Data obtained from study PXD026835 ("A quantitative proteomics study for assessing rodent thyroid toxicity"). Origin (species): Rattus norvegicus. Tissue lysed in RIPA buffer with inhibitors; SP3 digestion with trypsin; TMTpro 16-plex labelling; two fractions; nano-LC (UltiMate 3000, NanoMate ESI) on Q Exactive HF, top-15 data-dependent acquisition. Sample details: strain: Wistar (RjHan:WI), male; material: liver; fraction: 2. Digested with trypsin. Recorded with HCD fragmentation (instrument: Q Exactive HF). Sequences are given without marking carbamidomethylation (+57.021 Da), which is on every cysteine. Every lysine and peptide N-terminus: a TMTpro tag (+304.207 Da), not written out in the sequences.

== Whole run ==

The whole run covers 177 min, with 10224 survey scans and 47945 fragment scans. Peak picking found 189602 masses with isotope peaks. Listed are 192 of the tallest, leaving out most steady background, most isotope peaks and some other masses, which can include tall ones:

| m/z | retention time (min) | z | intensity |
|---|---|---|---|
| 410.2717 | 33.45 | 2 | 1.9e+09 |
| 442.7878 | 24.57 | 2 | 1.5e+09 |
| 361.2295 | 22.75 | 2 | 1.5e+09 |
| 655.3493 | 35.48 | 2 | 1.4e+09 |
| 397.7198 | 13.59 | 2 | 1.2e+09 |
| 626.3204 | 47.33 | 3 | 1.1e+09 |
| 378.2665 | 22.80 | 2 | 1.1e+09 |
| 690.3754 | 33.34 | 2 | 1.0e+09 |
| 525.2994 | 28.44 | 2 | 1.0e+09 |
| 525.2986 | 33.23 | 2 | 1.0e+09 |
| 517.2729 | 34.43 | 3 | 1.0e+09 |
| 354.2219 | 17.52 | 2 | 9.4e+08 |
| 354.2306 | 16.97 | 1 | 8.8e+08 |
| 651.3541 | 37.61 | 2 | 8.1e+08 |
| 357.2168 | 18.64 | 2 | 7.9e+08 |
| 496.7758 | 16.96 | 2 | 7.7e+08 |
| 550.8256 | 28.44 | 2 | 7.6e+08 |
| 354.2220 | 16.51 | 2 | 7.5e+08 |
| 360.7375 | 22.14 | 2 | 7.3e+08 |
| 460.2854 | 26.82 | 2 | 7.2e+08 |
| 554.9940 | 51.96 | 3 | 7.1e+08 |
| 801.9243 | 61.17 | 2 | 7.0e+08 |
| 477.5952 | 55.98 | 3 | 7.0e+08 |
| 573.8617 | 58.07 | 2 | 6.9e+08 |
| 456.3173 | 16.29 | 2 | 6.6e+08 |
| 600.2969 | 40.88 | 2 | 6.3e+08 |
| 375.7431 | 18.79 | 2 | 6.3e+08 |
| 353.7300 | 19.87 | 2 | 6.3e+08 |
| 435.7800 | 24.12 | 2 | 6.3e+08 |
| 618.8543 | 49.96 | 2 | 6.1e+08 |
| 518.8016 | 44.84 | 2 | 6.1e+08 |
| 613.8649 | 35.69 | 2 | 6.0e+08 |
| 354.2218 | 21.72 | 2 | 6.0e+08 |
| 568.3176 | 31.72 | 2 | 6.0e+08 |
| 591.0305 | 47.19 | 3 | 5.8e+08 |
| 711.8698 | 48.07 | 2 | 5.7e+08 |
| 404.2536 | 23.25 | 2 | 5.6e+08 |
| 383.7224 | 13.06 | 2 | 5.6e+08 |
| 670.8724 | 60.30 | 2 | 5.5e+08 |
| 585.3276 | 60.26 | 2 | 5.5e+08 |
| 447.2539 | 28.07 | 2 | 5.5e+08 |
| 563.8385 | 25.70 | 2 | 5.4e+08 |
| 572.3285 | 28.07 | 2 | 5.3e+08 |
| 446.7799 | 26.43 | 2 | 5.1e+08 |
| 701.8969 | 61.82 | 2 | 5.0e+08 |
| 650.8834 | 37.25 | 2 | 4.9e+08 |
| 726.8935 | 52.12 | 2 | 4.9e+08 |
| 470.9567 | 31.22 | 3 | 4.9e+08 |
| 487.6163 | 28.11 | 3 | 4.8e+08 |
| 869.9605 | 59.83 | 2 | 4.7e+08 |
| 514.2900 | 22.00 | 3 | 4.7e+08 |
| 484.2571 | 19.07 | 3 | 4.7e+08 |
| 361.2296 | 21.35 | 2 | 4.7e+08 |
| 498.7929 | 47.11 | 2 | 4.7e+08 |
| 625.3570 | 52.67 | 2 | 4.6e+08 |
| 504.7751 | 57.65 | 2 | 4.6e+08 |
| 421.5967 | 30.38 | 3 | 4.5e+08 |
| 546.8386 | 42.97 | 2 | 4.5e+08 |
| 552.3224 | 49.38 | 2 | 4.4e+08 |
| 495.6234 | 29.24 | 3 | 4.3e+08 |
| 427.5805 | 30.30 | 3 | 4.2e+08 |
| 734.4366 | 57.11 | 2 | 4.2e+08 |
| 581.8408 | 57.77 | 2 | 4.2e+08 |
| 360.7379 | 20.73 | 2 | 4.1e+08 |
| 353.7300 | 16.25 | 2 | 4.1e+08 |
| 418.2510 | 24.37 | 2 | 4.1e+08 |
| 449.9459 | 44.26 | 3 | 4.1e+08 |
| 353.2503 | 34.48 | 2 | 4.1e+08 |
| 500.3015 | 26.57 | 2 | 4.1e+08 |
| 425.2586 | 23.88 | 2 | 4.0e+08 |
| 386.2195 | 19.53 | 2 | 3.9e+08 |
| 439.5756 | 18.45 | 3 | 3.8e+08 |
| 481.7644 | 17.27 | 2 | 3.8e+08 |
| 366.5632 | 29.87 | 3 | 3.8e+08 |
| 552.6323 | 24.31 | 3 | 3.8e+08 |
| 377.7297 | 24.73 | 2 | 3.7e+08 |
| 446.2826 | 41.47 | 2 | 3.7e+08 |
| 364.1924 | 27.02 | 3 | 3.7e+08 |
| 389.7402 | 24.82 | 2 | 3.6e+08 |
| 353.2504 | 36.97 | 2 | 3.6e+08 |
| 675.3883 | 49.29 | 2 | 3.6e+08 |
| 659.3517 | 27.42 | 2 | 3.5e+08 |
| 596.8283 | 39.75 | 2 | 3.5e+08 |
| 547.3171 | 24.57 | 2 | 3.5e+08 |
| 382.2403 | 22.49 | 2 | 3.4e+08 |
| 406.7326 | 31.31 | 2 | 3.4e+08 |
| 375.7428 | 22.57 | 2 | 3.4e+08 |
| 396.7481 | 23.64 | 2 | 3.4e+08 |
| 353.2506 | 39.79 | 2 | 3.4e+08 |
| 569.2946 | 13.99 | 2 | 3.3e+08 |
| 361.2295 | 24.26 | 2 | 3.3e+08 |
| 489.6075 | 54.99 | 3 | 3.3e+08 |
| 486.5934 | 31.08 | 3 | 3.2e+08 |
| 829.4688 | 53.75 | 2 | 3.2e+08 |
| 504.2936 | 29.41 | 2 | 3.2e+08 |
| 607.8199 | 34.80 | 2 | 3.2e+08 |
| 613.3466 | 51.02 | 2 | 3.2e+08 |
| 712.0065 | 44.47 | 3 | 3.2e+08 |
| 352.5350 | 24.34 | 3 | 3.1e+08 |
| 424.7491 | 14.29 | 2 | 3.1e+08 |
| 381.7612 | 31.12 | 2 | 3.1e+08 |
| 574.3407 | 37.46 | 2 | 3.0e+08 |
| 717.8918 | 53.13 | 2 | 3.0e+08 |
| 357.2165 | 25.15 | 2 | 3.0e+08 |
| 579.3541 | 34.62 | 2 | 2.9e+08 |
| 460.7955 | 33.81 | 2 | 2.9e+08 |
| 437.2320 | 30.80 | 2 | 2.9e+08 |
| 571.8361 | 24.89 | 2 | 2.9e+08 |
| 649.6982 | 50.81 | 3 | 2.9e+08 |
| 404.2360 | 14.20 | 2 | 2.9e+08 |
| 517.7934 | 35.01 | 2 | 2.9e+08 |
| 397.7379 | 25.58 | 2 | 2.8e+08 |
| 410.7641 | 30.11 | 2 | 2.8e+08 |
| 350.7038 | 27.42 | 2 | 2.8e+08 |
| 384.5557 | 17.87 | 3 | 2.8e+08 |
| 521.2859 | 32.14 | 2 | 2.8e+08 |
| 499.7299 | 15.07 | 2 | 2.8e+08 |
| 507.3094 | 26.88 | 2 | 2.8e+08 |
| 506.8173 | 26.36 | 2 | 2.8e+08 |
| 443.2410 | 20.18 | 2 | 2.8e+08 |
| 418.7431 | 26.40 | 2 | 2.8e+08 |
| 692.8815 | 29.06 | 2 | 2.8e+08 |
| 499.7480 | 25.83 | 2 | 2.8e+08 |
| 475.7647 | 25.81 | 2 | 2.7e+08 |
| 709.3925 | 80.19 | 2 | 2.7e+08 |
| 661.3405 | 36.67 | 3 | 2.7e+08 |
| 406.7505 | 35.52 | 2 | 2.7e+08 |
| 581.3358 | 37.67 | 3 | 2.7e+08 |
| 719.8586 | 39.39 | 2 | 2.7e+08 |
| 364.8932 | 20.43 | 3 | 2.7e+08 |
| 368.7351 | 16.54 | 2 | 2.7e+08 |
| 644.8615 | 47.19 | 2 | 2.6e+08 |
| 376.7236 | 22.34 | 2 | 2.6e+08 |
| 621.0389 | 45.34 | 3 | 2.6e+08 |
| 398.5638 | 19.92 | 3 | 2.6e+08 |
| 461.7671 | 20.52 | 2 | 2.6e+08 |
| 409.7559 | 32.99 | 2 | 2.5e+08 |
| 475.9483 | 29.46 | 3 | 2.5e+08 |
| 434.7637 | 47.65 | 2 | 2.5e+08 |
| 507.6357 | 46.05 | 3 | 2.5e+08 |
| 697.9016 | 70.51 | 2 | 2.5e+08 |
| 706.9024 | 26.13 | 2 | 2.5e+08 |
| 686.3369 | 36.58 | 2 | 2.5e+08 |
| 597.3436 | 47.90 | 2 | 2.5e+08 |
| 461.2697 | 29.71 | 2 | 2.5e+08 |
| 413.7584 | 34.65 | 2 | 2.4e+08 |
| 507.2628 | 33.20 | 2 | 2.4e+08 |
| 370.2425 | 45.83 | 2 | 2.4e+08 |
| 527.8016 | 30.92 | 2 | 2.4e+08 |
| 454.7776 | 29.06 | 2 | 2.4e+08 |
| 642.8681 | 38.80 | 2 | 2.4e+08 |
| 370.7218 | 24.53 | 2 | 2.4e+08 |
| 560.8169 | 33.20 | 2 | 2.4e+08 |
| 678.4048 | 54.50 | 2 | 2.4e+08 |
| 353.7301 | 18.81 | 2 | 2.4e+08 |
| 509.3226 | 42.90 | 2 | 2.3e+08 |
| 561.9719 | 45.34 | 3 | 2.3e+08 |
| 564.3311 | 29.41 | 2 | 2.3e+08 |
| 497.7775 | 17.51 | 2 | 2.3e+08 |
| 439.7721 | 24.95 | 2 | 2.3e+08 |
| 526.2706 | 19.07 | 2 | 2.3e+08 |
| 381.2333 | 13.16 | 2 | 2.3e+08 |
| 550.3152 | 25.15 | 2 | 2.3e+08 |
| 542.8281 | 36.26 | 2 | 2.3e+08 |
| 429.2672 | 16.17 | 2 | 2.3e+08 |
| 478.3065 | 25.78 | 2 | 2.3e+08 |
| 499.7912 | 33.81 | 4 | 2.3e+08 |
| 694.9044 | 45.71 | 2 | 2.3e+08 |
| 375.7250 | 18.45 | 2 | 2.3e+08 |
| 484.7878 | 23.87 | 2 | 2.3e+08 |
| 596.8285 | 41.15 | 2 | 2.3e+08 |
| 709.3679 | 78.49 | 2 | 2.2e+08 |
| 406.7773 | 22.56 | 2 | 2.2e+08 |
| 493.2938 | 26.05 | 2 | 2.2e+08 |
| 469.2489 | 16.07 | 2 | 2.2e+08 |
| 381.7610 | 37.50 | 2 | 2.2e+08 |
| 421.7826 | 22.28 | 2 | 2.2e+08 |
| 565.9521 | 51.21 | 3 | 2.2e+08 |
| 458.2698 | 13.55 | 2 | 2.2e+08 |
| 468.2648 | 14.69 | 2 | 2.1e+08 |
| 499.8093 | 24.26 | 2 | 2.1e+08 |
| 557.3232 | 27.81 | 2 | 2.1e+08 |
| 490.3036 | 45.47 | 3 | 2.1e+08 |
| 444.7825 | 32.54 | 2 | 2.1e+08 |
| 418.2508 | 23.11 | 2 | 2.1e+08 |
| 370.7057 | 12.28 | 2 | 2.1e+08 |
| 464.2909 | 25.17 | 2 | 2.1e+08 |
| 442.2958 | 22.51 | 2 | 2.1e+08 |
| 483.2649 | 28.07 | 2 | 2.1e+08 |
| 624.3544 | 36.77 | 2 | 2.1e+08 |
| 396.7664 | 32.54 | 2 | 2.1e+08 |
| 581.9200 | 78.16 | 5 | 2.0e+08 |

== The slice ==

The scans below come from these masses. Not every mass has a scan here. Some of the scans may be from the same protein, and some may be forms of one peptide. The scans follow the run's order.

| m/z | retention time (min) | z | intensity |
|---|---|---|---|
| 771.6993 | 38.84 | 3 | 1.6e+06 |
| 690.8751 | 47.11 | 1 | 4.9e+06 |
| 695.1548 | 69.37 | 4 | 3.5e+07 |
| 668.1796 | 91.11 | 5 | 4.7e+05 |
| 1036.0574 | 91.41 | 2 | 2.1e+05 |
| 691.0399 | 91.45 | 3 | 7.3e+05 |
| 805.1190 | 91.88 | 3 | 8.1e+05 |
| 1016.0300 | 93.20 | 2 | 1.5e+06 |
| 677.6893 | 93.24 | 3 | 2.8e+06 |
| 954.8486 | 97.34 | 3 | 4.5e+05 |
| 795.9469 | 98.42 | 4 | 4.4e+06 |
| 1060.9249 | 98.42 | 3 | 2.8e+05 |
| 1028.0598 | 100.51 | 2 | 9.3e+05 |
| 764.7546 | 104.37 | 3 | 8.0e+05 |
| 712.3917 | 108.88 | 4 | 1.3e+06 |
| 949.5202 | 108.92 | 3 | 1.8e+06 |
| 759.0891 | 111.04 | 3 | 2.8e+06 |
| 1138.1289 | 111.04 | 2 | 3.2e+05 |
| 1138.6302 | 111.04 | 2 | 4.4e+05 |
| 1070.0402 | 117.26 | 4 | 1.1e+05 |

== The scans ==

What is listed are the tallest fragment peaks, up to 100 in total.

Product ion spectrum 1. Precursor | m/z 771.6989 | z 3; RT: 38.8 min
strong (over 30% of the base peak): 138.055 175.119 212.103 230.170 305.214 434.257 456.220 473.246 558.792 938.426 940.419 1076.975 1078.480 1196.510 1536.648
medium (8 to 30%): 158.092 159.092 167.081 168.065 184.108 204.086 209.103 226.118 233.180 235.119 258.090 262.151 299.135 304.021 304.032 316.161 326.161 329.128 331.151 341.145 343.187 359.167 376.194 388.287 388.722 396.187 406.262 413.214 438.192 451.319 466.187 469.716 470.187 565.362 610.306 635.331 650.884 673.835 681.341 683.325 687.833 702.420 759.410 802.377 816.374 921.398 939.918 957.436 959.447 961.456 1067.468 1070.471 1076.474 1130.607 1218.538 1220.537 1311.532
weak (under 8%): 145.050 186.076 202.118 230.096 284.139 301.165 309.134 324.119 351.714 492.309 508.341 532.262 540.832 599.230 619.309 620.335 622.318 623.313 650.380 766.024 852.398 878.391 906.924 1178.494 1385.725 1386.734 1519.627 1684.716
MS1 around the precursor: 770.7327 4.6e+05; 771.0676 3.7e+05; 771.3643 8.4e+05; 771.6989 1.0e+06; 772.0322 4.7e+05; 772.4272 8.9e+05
Interpreted peaks:
158.092	y1-NH3
159.092	imm(W)
175.119	y1
184.108	int. PN-CO
209.103	int. AH
212.103	int. PN
226.118	int. PQ
230.096	int. PC-CO
235.119	int. HP
258.090	int. PC
262.151	y2
299.135	int. PNS
305.214	whole tag
329.128	int. PCA
341.145	int. PQD
343.187	int. WR
359.167	y3-NH3
376.194	y3
388.722	b3 2+
406.262	a1
434.257	b1
456.220	y4-NH3
466.187	int. PCAH
469.716	y8 2+
470.187	int. PQDE
473.246	y4
558.792	b6 2+
599.230	int. PQDEE
610.306	y5
620.335	b2
623.313	b7 2+
681.341	y6
687.833	b8 2+
759.410	b3-NH3
816.374	b10 2+
921.398	y8-NH3
938.426	y8
939.918	y15 2+
940.419	y15 2+ iso1
1067.468	y9
1178.494	y10-H2O
1196.510	y10
1311.532	y11
1519.627	y13-NH3
1536.648	y13
Match: EWRPQDEEPCAHPNSR via the M+1 peak
Reliability: 0.99
Source protein: Phosphoenolpyruvate carboxykinase, cytosolic [GTP] (Pck1, P07379)

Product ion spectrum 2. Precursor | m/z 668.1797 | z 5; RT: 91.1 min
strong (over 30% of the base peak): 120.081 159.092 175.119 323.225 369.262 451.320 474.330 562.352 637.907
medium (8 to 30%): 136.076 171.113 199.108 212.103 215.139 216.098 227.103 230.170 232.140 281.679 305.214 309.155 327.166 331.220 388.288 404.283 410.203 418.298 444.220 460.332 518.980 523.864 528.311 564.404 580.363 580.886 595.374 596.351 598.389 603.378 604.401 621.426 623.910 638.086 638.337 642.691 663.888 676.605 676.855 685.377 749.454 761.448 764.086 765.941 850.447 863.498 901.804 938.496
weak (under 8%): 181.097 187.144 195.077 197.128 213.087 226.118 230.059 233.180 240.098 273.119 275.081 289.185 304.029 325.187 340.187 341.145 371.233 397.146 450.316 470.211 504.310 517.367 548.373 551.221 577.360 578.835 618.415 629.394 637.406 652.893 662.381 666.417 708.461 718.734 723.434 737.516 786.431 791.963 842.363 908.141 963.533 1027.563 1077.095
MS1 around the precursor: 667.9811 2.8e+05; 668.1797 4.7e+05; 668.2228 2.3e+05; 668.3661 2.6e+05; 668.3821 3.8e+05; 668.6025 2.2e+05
Interpreted peaks:
159.092	imm(W)
175.119	y1
305.214	whole tag
331.220	y2
340.187	int. PEL
341.145	int. NPE
369.262	b1 2+
474.330	b3 2+
523.864	b4 2+
580.886	b5 2+
596.351	y10 2+
629.394	b6-NH3 2+
637.907	b6 2+
652.893	y11 2+
737.516	b1
765.941	y13 2+
938.496	y16 2+
Match: KPLVNNWACNPELTLIAHLPDRR via the M+1 peak
Reliability: 0.99
Source protein: Phosphoenolpyruvate carboxykinase, cytosolic [GTP] (Pck1, P07379)

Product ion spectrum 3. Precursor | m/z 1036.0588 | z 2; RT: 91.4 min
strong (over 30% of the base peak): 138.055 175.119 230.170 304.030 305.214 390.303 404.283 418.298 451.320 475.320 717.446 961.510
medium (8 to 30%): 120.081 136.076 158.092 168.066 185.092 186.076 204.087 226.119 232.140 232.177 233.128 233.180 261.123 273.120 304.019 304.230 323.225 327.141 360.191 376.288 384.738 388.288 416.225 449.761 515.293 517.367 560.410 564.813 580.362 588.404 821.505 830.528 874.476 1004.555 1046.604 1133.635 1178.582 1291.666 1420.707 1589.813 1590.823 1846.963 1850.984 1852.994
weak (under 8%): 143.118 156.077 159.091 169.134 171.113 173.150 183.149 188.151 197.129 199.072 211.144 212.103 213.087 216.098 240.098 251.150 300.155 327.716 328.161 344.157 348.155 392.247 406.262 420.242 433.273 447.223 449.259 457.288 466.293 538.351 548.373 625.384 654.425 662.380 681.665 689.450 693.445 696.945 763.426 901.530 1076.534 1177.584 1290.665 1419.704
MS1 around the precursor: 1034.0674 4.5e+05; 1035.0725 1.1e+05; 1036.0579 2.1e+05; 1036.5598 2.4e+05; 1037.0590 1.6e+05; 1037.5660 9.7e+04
Interpreted peaks:
136.076	imm(Y)
158.092	y1-NH3
175.119	y1
300.155	int. GIE
305.214	whole tag
348.155	int. SPY
360.191	int. PYV
390.303	a1
416.225	y4-CH4SO
418.298	b1
447.223	int. SPYV
475.320	b2
515.293	y5-CH4SO
560.410	a3
588.404	b3
689.450	a4
717.446	b4
830.528	b5
874.476	y8-CH4SO
961.510	y9-CH4SO
1046.604	b7
1076.534	y10-CH4SO
1133.635	b8
1177.584	y11-CH4SO
1178.582	y11-CH4SO iso1
1290.665	y12-CH4SO
1291.666	y12-CH4SO iso1
1419.704	y13-CH4SO
1589.813	y15-CH4SO
Match: IGIELTDSPYVVASM(ox)R
Reliability: 0.99
Source protein: Phosphoenolpyruvate carboxykinase, cytosolic [GTP] (Pck1, P07379)

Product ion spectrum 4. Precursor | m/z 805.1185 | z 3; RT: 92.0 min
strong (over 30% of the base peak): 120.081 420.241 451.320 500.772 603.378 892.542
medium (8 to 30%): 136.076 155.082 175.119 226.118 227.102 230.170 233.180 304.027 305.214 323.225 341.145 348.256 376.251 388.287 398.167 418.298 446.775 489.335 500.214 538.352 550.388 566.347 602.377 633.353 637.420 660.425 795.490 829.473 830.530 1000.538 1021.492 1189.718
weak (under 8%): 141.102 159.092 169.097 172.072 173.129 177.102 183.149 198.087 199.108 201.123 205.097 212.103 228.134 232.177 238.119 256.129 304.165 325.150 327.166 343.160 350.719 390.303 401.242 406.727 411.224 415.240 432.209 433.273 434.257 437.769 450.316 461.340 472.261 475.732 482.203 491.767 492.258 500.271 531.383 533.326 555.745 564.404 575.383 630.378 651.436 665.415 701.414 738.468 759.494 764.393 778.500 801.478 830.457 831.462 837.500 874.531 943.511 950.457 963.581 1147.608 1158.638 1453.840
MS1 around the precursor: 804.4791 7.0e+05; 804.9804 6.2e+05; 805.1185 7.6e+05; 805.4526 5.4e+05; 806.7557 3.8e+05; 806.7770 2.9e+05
Interpreted peaks:
120.081	imm(F)
141.102	int. AP-CO
155.082	int. PG
169.097	int. AP
172.072	int. NG
177.102	int. GF-CO
199.108	int. PE-CO
205.097	int. GF
212.103	int. NP
226.118	int. APG
227.102	int. PE
228.134	int. IN
238.119	int. PGT-H2O
256.129	int. PGT
304.165	int. FGV
305.214	whole tag
327.166	int. APGT
341.145	int. NPE
343.160	int. PGTS
348.256	a1
376.251	b1
398.167	int. PENG
437.769	y6-H2O 2+
446.775	y6 2+
451.320	y1
461.340	a2
489.335	b2
550.388	y2
575.383	a3
603.378	b3
637.420	y3
738.468	y4
795.490	y5
801.478	a5
829.473	b5
874.531	y6-H2O
892.542	y6
943.511	b6
963.581	y7
1000.538	b7
1147.608	b8
Match: AINPENGFFGVAPGTSVK
Reliability: 0.99
Source protein: Phosphoenolpyruvate carboxykinase, cytosolic [GTP] (Pck1, P07379)

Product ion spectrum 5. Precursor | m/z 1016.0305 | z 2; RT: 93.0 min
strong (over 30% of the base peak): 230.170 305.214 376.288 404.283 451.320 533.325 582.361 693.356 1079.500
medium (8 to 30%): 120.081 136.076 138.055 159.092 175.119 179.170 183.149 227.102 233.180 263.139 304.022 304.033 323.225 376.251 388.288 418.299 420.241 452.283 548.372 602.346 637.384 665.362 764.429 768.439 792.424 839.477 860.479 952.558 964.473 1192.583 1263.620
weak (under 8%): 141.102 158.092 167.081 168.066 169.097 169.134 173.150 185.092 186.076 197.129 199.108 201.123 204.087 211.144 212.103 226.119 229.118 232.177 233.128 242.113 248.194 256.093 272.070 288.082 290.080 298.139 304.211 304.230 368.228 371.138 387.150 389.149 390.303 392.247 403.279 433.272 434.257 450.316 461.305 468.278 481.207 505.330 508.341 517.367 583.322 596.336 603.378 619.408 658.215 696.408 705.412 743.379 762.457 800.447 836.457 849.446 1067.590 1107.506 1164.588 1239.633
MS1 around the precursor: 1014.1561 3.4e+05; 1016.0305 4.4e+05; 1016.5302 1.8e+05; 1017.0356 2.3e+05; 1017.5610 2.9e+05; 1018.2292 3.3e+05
Interpreted peaks:
159.092	imm(W)
201.123	int. DI-CO
229.118	int. DI
272.070	int. EC-H2O
288.082	int. GDD
290.080	int. EC
305.214	whole tag
371.138	int. ECV-H2O
376.288	a1
387.150	int. VGDD
389.149	int. ECV
404.283	b1
451.320	y1
505.330	a2
533.325	b2
582.361	y2
665.362	a3
693.356	b3
764.429	a4
768.439	y3
792.424	b4
839.477	y4
849.446	b5
952.558	y5
964.473	b6
1067.590	y6
1079.500	b7
1164.588	a8
1192.583	b8
1239.633	y8
1263.620	b9
Match: VECVGDDIAWMK
Reliability: 0.99
Source protein: Phosphoenolpyruvate carboxykinase, cytosolic [GTP] (Pck1, P07379)

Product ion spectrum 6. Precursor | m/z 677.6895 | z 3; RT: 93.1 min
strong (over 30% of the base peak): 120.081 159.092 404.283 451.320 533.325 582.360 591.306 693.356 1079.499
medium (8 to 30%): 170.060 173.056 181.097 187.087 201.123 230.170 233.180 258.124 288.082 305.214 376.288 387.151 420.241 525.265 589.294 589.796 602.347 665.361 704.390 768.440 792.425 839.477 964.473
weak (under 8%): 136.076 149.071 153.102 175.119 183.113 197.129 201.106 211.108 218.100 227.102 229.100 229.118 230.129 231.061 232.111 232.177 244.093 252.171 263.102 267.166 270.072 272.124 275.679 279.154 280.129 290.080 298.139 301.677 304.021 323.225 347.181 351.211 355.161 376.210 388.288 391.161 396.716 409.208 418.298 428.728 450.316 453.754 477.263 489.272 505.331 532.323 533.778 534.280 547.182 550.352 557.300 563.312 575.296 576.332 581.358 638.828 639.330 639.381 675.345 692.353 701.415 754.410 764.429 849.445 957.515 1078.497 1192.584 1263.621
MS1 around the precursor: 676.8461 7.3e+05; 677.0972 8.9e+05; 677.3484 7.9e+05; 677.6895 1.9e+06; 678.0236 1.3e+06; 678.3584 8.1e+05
The same neutral mass as scan 5, at another charge and at about the same time. Recurring here: scan 5's b6, b7, b8, b9, y1, y2, y3 and y4.
Interpreted peaks:
159.092	imm(W)
173.056	int. GD
201.123	int. DI-CO
229.118	int. DI
230.129	int. AW-CO
231.061	int. DD
258.124	int. AW
272.124	int. VGD
288.082	int. GDD
290.080	int. EC
305.214	whole tag
376.210	y3-NH3 2+
376.288	a1
387.151	int. VGDD
404.283	b1
420.241	y4 2+
451.320	y1
505.331	a2
533.325	b2
582.360	y2
665.361	a3
675.345	b3-H2O
693.356	b3
764.429	a4
768.440	y3
792.425	b4
839.477	y4
849.445	b5
964.473	b6
1079.499	b7
1192.584	b8
1263.621	b9
Match: VECVGDDIAWMK
Reliability: 0.99
Source protein: Phosphoenolpyruvate carboxykinase, cytosolic [GTP] (Pck1, P07379)

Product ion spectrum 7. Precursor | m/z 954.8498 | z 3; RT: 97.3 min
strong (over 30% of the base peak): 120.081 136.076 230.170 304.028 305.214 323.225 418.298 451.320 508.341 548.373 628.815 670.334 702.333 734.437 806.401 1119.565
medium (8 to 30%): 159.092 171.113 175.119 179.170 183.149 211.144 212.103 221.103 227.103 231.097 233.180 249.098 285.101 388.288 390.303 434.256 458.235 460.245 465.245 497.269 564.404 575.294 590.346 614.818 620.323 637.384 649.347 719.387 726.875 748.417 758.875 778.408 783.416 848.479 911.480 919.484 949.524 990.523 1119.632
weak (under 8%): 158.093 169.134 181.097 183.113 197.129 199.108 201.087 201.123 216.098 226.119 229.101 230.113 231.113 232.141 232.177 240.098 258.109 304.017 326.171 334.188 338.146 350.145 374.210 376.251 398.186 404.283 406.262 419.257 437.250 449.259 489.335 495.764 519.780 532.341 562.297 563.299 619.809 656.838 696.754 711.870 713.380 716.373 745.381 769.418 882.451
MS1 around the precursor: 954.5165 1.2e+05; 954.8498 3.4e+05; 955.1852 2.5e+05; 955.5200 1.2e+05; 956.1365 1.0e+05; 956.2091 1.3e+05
Interpreted peaks:
159.092	imm(W)
305.214	whole tag
338.146	int. AEH
374.210	int. M(ox)LI
398.186	int. HM(ox)L
406.262	a1
434.256	b1
451.320	y1
508.341	y2
563.299	b2
619.809	b8-H2O 2+
620.323	b3
628.815	b8 2+
637.384	y3
702.333	b9 2+
734.437	y4
758.875	b10 2+
778.408	a4
806.401	b4
848.479	y5
919.484	b5
949.524	y6
990.523	b6
1119.565	b7
1119.632	y8
Match: EEGWLAEHM(ox)LILGITNPEGK via the M+1 peak
Reliability: 0.99
Source protein: Phosphoenolpyruvate carboxykinase, cytosolic [GTP] (Pck1, P07379)

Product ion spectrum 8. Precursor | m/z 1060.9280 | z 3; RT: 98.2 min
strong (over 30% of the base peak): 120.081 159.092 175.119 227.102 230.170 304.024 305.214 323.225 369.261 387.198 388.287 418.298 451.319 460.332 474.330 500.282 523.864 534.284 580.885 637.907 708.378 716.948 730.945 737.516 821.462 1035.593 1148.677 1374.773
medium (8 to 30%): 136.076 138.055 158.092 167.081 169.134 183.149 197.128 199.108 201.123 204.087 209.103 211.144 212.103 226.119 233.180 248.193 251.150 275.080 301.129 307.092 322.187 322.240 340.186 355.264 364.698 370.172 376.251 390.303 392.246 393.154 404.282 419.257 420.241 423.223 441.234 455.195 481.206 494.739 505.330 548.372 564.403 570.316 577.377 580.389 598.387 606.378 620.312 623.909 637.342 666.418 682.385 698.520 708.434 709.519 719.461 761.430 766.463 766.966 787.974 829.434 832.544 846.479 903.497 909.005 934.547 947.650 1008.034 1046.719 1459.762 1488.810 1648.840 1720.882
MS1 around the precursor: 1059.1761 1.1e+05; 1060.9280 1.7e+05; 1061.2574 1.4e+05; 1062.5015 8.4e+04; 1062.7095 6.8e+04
Interpreted peaks:
158.092	y1-NH3
159.092	imm(W)
175.119	y1
183.149	int. PL-CO
199.108	int. PE-CO
209.103	int. AH
211.144	int. PL
212.103	int. NP
227.102	int. PE
251.150	int. HL
275.080	int. CN
301.129	int. NW
305.214	whole tag
322.187	int. IAH
340.186	int. PEL
369.261	b1 2+
370.172	y3-NH3
387.198	y3
441.234	int. PELT
474.330	b3 2+
500.282	y4
523.864	b4 2+
580.885	b5 2+
620.312	y5-NH3
637.342	y5
637.907	b6 2+
708.378	y6
709.519	a1
730.945	b7 2+
737.516	b1
766.463	b8 2+
766.966	b8 2+ iso1
821.462	y7
846.479	b9 2+
903.497	b10 2+
934.547	y8
947.650	b3
1008.034	b12-NH3 2+
1035.593	y9
1046.719	b4
1148.677	y10
1374.773	y12
1488.810	y13
1648.840	y14
Match: KPLVNNWACNPELTLIAHLPDR via the M+1 peak
Reliability: 0.99
Source protein: Phosphoenolpyruvate carboxykinase, cytosolic [GTP] (Pck1, P07379)

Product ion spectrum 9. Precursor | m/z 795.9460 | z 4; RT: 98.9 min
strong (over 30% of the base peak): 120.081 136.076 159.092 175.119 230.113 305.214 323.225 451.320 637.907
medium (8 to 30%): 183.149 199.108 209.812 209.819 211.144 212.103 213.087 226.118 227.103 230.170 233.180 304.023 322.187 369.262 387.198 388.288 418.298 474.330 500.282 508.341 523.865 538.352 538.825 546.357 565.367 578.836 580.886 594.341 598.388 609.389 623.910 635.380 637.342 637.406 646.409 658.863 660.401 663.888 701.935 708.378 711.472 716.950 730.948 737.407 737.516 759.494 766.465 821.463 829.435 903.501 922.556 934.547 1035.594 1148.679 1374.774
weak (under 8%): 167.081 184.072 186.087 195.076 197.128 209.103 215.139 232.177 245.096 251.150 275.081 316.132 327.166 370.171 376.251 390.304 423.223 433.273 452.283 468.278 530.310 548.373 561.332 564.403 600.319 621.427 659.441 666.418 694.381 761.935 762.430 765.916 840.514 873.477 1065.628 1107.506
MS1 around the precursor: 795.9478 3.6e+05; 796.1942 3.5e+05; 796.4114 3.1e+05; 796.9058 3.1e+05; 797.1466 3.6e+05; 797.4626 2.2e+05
Interpreted peaks:
159.092	imm(W)
175.119	y1
305.214	whole tag
322.187	int. IAH
369.262	b1 2+
370.171	y3-NH3
387.198	y3
474.330	b3 2+
500.282	y4
523.865	b4 2+
580.886	b5 2+
637.342	y5
637.907	b6 2+
708.378	y6
730.948	b7 2+
737.516	b1
766.465	b8 2+
821.463	y7
903.501	b10 2+
934.547	y8
1035.594	y9
1148.679	y10
1374.774	y12
Match: KPLVNNWACNPELTLIAHLPDR via the M+1 peak
Reliability: 0.98
Source protein: Phosphoenolpyruvate carboxykinase, cytosolic [GTP] (Pck1, P07379)

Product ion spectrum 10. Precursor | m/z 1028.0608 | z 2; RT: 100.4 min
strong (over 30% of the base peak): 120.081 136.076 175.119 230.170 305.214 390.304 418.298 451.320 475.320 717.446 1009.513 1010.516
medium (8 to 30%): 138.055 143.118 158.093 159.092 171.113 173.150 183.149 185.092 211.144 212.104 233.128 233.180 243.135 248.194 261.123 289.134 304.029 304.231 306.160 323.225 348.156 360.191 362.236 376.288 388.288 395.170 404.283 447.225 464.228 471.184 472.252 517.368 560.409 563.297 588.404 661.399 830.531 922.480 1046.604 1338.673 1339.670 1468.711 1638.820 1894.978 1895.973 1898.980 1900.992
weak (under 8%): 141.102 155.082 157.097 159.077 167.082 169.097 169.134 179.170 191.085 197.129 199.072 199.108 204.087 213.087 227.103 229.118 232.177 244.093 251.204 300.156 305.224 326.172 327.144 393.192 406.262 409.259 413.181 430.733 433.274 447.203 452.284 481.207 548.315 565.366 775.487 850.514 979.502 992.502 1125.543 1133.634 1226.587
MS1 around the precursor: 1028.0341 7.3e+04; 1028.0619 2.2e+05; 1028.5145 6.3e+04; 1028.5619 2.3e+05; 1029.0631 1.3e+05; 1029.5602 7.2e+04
Compared with scan 3, this peptide measures about 16.00 Da lighter. Recurring here: scan 3's b1, b2, b3, b4, b5, b7, b8 and y1.
Interpreted peaks:
136.076	imm(Y)
158.093	y1-NH3
175.119	y1
289.134	y2-NH3
300.156	int. GIE
305.214	whole tag
306.160	y2
348.156	int. SPY
360.191	int. PYV
390.304	a1
393.192	y3
418.298	b1
447.203	y4-NH3
447.225	int. SPYV
464.228	y4
475.320	b2
560.409	a3
563.297	y5
588.404	b3
717.446	b4
830.531	b5
922.480	y8
1009.513	y9
1010.516	y9 iso1
1046.604	b7
1133.634	b8
1338.673	y12
1339.670	y12 iso1
Match: IGIELTDSPYVVASMR
Reliability: 0.99
Source protein: Phosphoenolpyruvate carboxykinase, cytosolic [GTP] (Pck1, P07379)

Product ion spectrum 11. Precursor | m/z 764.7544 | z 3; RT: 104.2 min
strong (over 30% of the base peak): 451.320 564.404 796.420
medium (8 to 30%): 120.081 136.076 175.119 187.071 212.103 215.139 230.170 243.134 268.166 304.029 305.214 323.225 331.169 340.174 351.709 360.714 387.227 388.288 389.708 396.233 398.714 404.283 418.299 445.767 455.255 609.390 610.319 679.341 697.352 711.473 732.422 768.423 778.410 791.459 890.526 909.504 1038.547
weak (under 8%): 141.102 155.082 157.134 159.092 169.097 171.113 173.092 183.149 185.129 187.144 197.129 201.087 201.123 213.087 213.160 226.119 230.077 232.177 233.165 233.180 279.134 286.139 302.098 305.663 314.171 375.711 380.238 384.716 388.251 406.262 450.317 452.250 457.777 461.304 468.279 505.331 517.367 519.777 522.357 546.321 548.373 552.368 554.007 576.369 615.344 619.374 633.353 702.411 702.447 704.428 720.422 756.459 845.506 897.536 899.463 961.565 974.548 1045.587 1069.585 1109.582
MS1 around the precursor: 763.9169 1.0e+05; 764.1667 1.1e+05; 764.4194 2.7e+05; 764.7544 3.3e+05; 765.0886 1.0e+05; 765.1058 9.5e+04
Interpreted peaks:
120.081	imm(F)
230.077	int. GDG
286.139	int. LGD
302.098	int. DGE
305.214	whole tag
314.171	int. LEA
451.320	y1
452.250	b1
546.321	b3-CH4SO
564.404	y2
610.319	b3
633.353	b4-CH4SO
679.341	b4-H2O
697.352	b4
711.473	y3
732.422	b5-CH4SO
768.423	a5
778.410	b5-H2O
796.420	b5
845.506	b6-CH4SO
897.536	y5
909.504	b6
974.548	b7-CH4SO
1038.547	b7
1045.587	b8-CH4SO
1069.585	y7
1109.582	b8
Match: M(ox)GTSVLEALGDGEFIK via the M+1 peak
Reliability: 0.99
Source protein: Phosphoenolpyruvate carboxykinase, cytosolic [GTP] (Pck1, P07379)

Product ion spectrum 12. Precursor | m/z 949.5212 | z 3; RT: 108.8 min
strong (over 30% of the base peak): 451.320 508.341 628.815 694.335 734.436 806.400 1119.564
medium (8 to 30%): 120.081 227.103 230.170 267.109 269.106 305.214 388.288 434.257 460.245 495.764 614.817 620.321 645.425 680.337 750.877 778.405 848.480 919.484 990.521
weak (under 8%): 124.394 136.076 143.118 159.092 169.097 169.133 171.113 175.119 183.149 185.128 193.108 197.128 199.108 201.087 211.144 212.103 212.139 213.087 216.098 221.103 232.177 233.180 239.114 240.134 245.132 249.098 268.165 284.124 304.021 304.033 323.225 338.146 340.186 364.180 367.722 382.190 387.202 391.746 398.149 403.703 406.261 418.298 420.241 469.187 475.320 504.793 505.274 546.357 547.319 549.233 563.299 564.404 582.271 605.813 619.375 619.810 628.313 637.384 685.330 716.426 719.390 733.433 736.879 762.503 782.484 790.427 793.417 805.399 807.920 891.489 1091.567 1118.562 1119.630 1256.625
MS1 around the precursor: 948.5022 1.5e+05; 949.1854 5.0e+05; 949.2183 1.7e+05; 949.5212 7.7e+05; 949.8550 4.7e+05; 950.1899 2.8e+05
Interpreted peaks:
143.118	int. LG-CO
159.092	imm(W)
171.113	int. LG
185.128	int. LA
199.108	int. PE-CO
201.087	int. AE
212.103	int. NP
216.098	int. TN
227.103	int. PE
239.114	int. EH-CO
245.132	int. ML
249.098	int. EH-H2O
267.109	int. EH
269.106	int. HM
284.124	int. PEG
305.214	whole tag
338.146	int. AEH
367.722	y4 2+
382.190	int. HML
398.149	int. EHM
406.261	a1
434.257	b1
451.320	y1
469.187	int. AEHM
508.341	y2
563.299	b2
619.375	y3-H2O
619.810	b8-H2O 2+
620.321	b3
628.815	b8 2+
637.384	y3
685.330	b9-H2O 2+
694.335	b9 2+
716.426	y4-H2O
734.436	y4
750.877	b10 2+
778.405	a4
806.400	b4
848.480	y5
891.489	a5
919.484	b5
990.521	b6
1091.567	a7
1119.564	b7
1119.630	y8
1256.625	b8
Match: EEGWLAEHMLILGITNPEGK via the M+1 peak
Reliability: 0.99
Source protein: Phosphoenolpyruvate carboxykinase, cytosolic [GTP] (Pck1, P07379)

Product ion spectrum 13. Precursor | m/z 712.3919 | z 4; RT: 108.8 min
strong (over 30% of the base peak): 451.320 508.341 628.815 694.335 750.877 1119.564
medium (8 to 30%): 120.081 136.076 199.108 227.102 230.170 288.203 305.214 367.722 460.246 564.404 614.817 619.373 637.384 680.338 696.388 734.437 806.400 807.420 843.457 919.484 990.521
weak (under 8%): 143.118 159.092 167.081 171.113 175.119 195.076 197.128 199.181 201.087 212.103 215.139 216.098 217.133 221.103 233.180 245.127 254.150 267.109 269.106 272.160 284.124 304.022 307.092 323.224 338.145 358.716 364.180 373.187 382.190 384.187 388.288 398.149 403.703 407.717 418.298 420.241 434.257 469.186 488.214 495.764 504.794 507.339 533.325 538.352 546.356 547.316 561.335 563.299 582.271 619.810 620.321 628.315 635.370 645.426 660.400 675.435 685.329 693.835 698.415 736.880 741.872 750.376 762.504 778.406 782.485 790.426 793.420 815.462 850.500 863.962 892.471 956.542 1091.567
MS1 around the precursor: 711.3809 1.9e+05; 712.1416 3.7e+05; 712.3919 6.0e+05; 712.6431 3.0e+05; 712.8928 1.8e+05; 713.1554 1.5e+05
Interpreted peaks:
143.118	int. LG-CO
159.092	imm(W)
171.113	int. LG
197.128	int. IT-H2O
199.108	int. PE-CO
201.087	int. AE
212.103	int. NP
215.139	int. IT
216.098	int. TN
227.102	int. PE
254.150	int. GIT-H2O
267.109	int. EH
269.106	int. HM
272.160	int. GIT
284.124	int. PEG
305.214	whole tag
338.145	int. AEH
358.716	y4-H2O 2+
367.722	y4 2+
382.190	int. HML
398.149	int. EHM
434.257	b1
451.320	y1
469.186	int. AEHM
508.341	y2
563.299	b2
619.373	y3-H2O
619.810	b8-H2O 2+
620.321	b3
628.815	b8 2+
637.384	y3
685.329	b9-H2O 2+
694.335	b9 2+
734.437	y4
741.872	b10-H2O 2+
750.877	b10 2+
778.406	a4
806.400	b4
807.420	b11 2+
863.962	b12 2+
892.471	b13 2+
919.484	b5
990.521	b6
1091.567	a7
1119.564	b7
Match: EEGWLAEHMLILGITNPEGK via the M+1 peak
Reliability: 0.99
Source protein: Phosphoenolpyruvate carboxykinase, cytosolic [GTP] (Pck1, P07379)

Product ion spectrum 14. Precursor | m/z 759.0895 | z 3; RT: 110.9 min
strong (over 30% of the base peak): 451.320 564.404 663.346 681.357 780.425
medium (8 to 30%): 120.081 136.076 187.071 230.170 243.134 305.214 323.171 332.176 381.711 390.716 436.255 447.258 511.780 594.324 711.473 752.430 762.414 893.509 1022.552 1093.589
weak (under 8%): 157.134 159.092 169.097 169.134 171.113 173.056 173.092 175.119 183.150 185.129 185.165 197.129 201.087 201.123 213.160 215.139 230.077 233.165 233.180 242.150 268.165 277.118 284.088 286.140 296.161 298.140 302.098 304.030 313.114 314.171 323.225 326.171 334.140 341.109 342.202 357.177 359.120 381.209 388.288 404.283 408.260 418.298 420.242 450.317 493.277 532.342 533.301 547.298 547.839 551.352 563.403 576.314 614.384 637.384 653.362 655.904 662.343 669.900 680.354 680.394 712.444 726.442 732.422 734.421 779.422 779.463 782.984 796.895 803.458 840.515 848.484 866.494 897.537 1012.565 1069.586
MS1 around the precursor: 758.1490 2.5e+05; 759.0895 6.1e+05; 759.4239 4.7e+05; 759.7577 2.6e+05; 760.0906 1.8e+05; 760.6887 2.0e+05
Interpreted peaks:
120.081	imm(F)
157.134	int. AL-CO
171.113	int. LG
173.056	int. GD
173.092	int. EA-CO
185.129	int. AL
185.165	int. VL-CO
187.071	int. GE
201.087	int. EA
213.160	int. VL
215.139	int. LE-CO
230.077	int. GDG
242.150	int. ALG
243.134	int. LE
277.118	int. EF
284.088	int. DGE-H2O
286.140	int. LGD
296.161	int. LEA-H2O
302.098	int. DGE
305.214	whole tag
314.171	int. LEA
334.140	int. GEF
342.202	int. VLE
357.177	int. ALGD
359.120	int. GDGE
408.260	a1
436.255	b1
451.320	y1
493.277	b2
564.404	y2
576.314	b3-H2O
594.324	b3
653.362	a4
663.346	b4-H2O
681.357	b4
711.473	y3
752.430	a5
762.414	b5-H2O
780.425	b5
840.515	y4
893.509	b6
897.537	y5
1012.565	y6
1022.552	b7
1069.586	y7
1093.589	b8
Match: MGTSVLEALGDGEFIK
Reliability: 0.99
Source protein: Phosphoenolpyruvate carboxykinase, cytosolic [GTP] (Pck1, P07379)

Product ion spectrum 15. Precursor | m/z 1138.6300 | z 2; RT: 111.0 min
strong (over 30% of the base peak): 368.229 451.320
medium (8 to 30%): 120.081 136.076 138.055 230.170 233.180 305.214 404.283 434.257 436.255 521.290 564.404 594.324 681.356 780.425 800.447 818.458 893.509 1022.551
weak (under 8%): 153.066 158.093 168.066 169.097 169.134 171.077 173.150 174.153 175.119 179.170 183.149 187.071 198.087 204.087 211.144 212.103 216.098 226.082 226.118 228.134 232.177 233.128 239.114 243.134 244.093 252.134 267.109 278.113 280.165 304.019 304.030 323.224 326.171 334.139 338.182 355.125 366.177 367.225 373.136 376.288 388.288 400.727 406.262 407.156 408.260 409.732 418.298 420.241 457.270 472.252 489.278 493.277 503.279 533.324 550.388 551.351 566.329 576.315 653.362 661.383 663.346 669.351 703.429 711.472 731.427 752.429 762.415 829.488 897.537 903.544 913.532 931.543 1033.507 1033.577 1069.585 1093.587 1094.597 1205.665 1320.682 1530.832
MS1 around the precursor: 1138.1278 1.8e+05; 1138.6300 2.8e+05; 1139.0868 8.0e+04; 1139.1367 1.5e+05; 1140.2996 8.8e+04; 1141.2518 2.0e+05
Interpreted peaks:
120.081	imm(F)
305.214	whole tag
334.139	int. GEF
408.260	a1
436.255	b1
451.320	y1
493.277	b2
564.404	y2
566.329	a3
576.315	b3-H2O
594.324	b3
653.362	a4
663.346	b4-H2O
681.356	b4
711.472	y3
752.429	a5
762.415	b5-H2O
780.425	b5
893.509	b6
897.537	y5
1022.551	b7
1069.585	y7
1093.587	b8
1094.597	b8 iso1
Match: MGTSVLEALGDGEFIK via the M+1 peak
Reliability: 0.99
Source protein: Phosphoenolpyruvate carboxykinase, cytosolic [GTP] (Pck1, P07379)

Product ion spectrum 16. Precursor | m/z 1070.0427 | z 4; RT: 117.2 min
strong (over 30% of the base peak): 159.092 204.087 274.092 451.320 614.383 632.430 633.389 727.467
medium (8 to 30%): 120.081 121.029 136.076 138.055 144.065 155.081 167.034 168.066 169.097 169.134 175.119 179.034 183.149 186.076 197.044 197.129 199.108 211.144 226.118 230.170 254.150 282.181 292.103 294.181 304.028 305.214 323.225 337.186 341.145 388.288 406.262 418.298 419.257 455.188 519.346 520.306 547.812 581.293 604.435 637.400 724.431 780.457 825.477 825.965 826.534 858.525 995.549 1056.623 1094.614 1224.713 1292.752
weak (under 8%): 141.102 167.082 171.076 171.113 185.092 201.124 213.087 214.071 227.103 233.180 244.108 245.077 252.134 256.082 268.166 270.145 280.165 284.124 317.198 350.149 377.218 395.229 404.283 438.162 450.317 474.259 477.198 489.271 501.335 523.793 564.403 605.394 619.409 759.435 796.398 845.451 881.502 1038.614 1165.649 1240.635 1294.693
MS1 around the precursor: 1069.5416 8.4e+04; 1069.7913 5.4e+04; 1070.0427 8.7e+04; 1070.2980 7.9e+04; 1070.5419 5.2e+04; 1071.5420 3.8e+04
Interpreted peaks:
120.081	imm(F)
136.076	imm(Y)
159.092	imm(W)
226.118	int. APG
254.150	int. PGV
282.181	int. PLA
305.214	whole tag
419.257	b1
451.320	y1
520.306	b2
605.394	a3
633.389	b3
637.400	y2
724.431	y3
780.457	b4
825.477	y4
881.502	b5
995.549	b6
1094.614	b7
1165.649	b8
1292.752	y9
1294.693	b9
Match: NTIFTNVAETSDGGVYWEGIDEPLAPGVTITSWK via the M+1 peak
Reliability: 0.90
Source protein: Phosphoenolpyruvate carboxykinase, cytosolic [GTP] (Pck1, P07379)

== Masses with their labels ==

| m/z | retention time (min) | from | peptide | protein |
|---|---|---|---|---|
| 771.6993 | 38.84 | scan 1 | EWRPQDEEPCAHPNSR via the M+1 peak | Pck1 |
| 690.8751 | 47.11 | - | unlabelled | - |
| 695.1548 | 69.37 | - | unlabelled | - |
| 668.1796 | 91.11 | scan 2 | KPLVNNWACNPELTLIAHLPDRR via the M+1 peak | Pck1 |
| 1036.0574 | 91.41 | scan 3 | IGIELTDSPYVVASM(ox)R | Pck1 |
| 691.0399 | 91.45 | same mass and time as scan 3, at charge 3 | IGIELTDSPYVVASM(ox)R | Pck1 |
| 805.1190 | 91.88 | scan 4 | AINPENGFFGVAPGTSVK | Pck1 |
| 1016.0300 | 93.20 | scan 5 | VECVGDDIAWMK | Pck1 |
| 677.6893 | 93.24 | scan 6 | VECVGDDIAWMK | Pck1 |
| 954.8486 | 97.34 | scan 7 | EEGWLAEHM(ox)LILGITNPEGK via the M+1 peak | Pck1 |
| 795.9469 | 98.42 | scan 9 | KPLVNNWACNPELTLIAHLPDR via the M+1 peak | Pck1 |
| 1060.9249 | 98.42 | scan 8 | KPLVNNWACNPELTLIAHLPDR via the M+1 peak | Pck1 |
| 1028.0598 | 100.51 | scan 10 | IGIELTDSPYVVASMR | Pck1 |
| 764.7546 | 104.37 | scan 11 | M(ox)GTSVLEALGDGEFIK via the M+1 peak | Pck1 |
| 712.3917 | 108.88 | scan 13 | EEGWLAEHMLILGITNPEGK via the M+1 peak | Pck1 |
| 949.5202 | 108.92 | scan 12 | EEGWLAEHMLILGITNPEGK via the M+1 peak | Pck1 |
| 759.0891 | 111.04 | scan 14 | MGTSVLEALGDGEFIK | Pck1 |
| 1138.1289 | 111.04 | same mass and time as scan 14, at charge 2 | MGTSVLEALGDGEFIK | Pck1 |
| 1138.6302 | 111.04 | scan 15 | MGTSVLEALGDGEFIK via the M+1 peak | Pck1 |
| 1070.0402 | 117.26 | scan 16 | NTIFTNVAETSDGGVYWEGIDEPLAPGVTITSWK via the M+1 peak | Pck1 |

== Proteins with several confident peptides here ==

- Scans 1, 2, 3, 4, 5, 6, 7, 8, 9, 10, 11, 12, 13, 14, 15 and 16: 9 peptides of Phosphoenolpyruvate carboxykinase, cytosolic [GTP] (Pck1, P07379). These scans cover residues 156-171, 176-191, 204-226, 257-276, 305-316, 325-342, 354-387 and 390-405 of its 622 residues.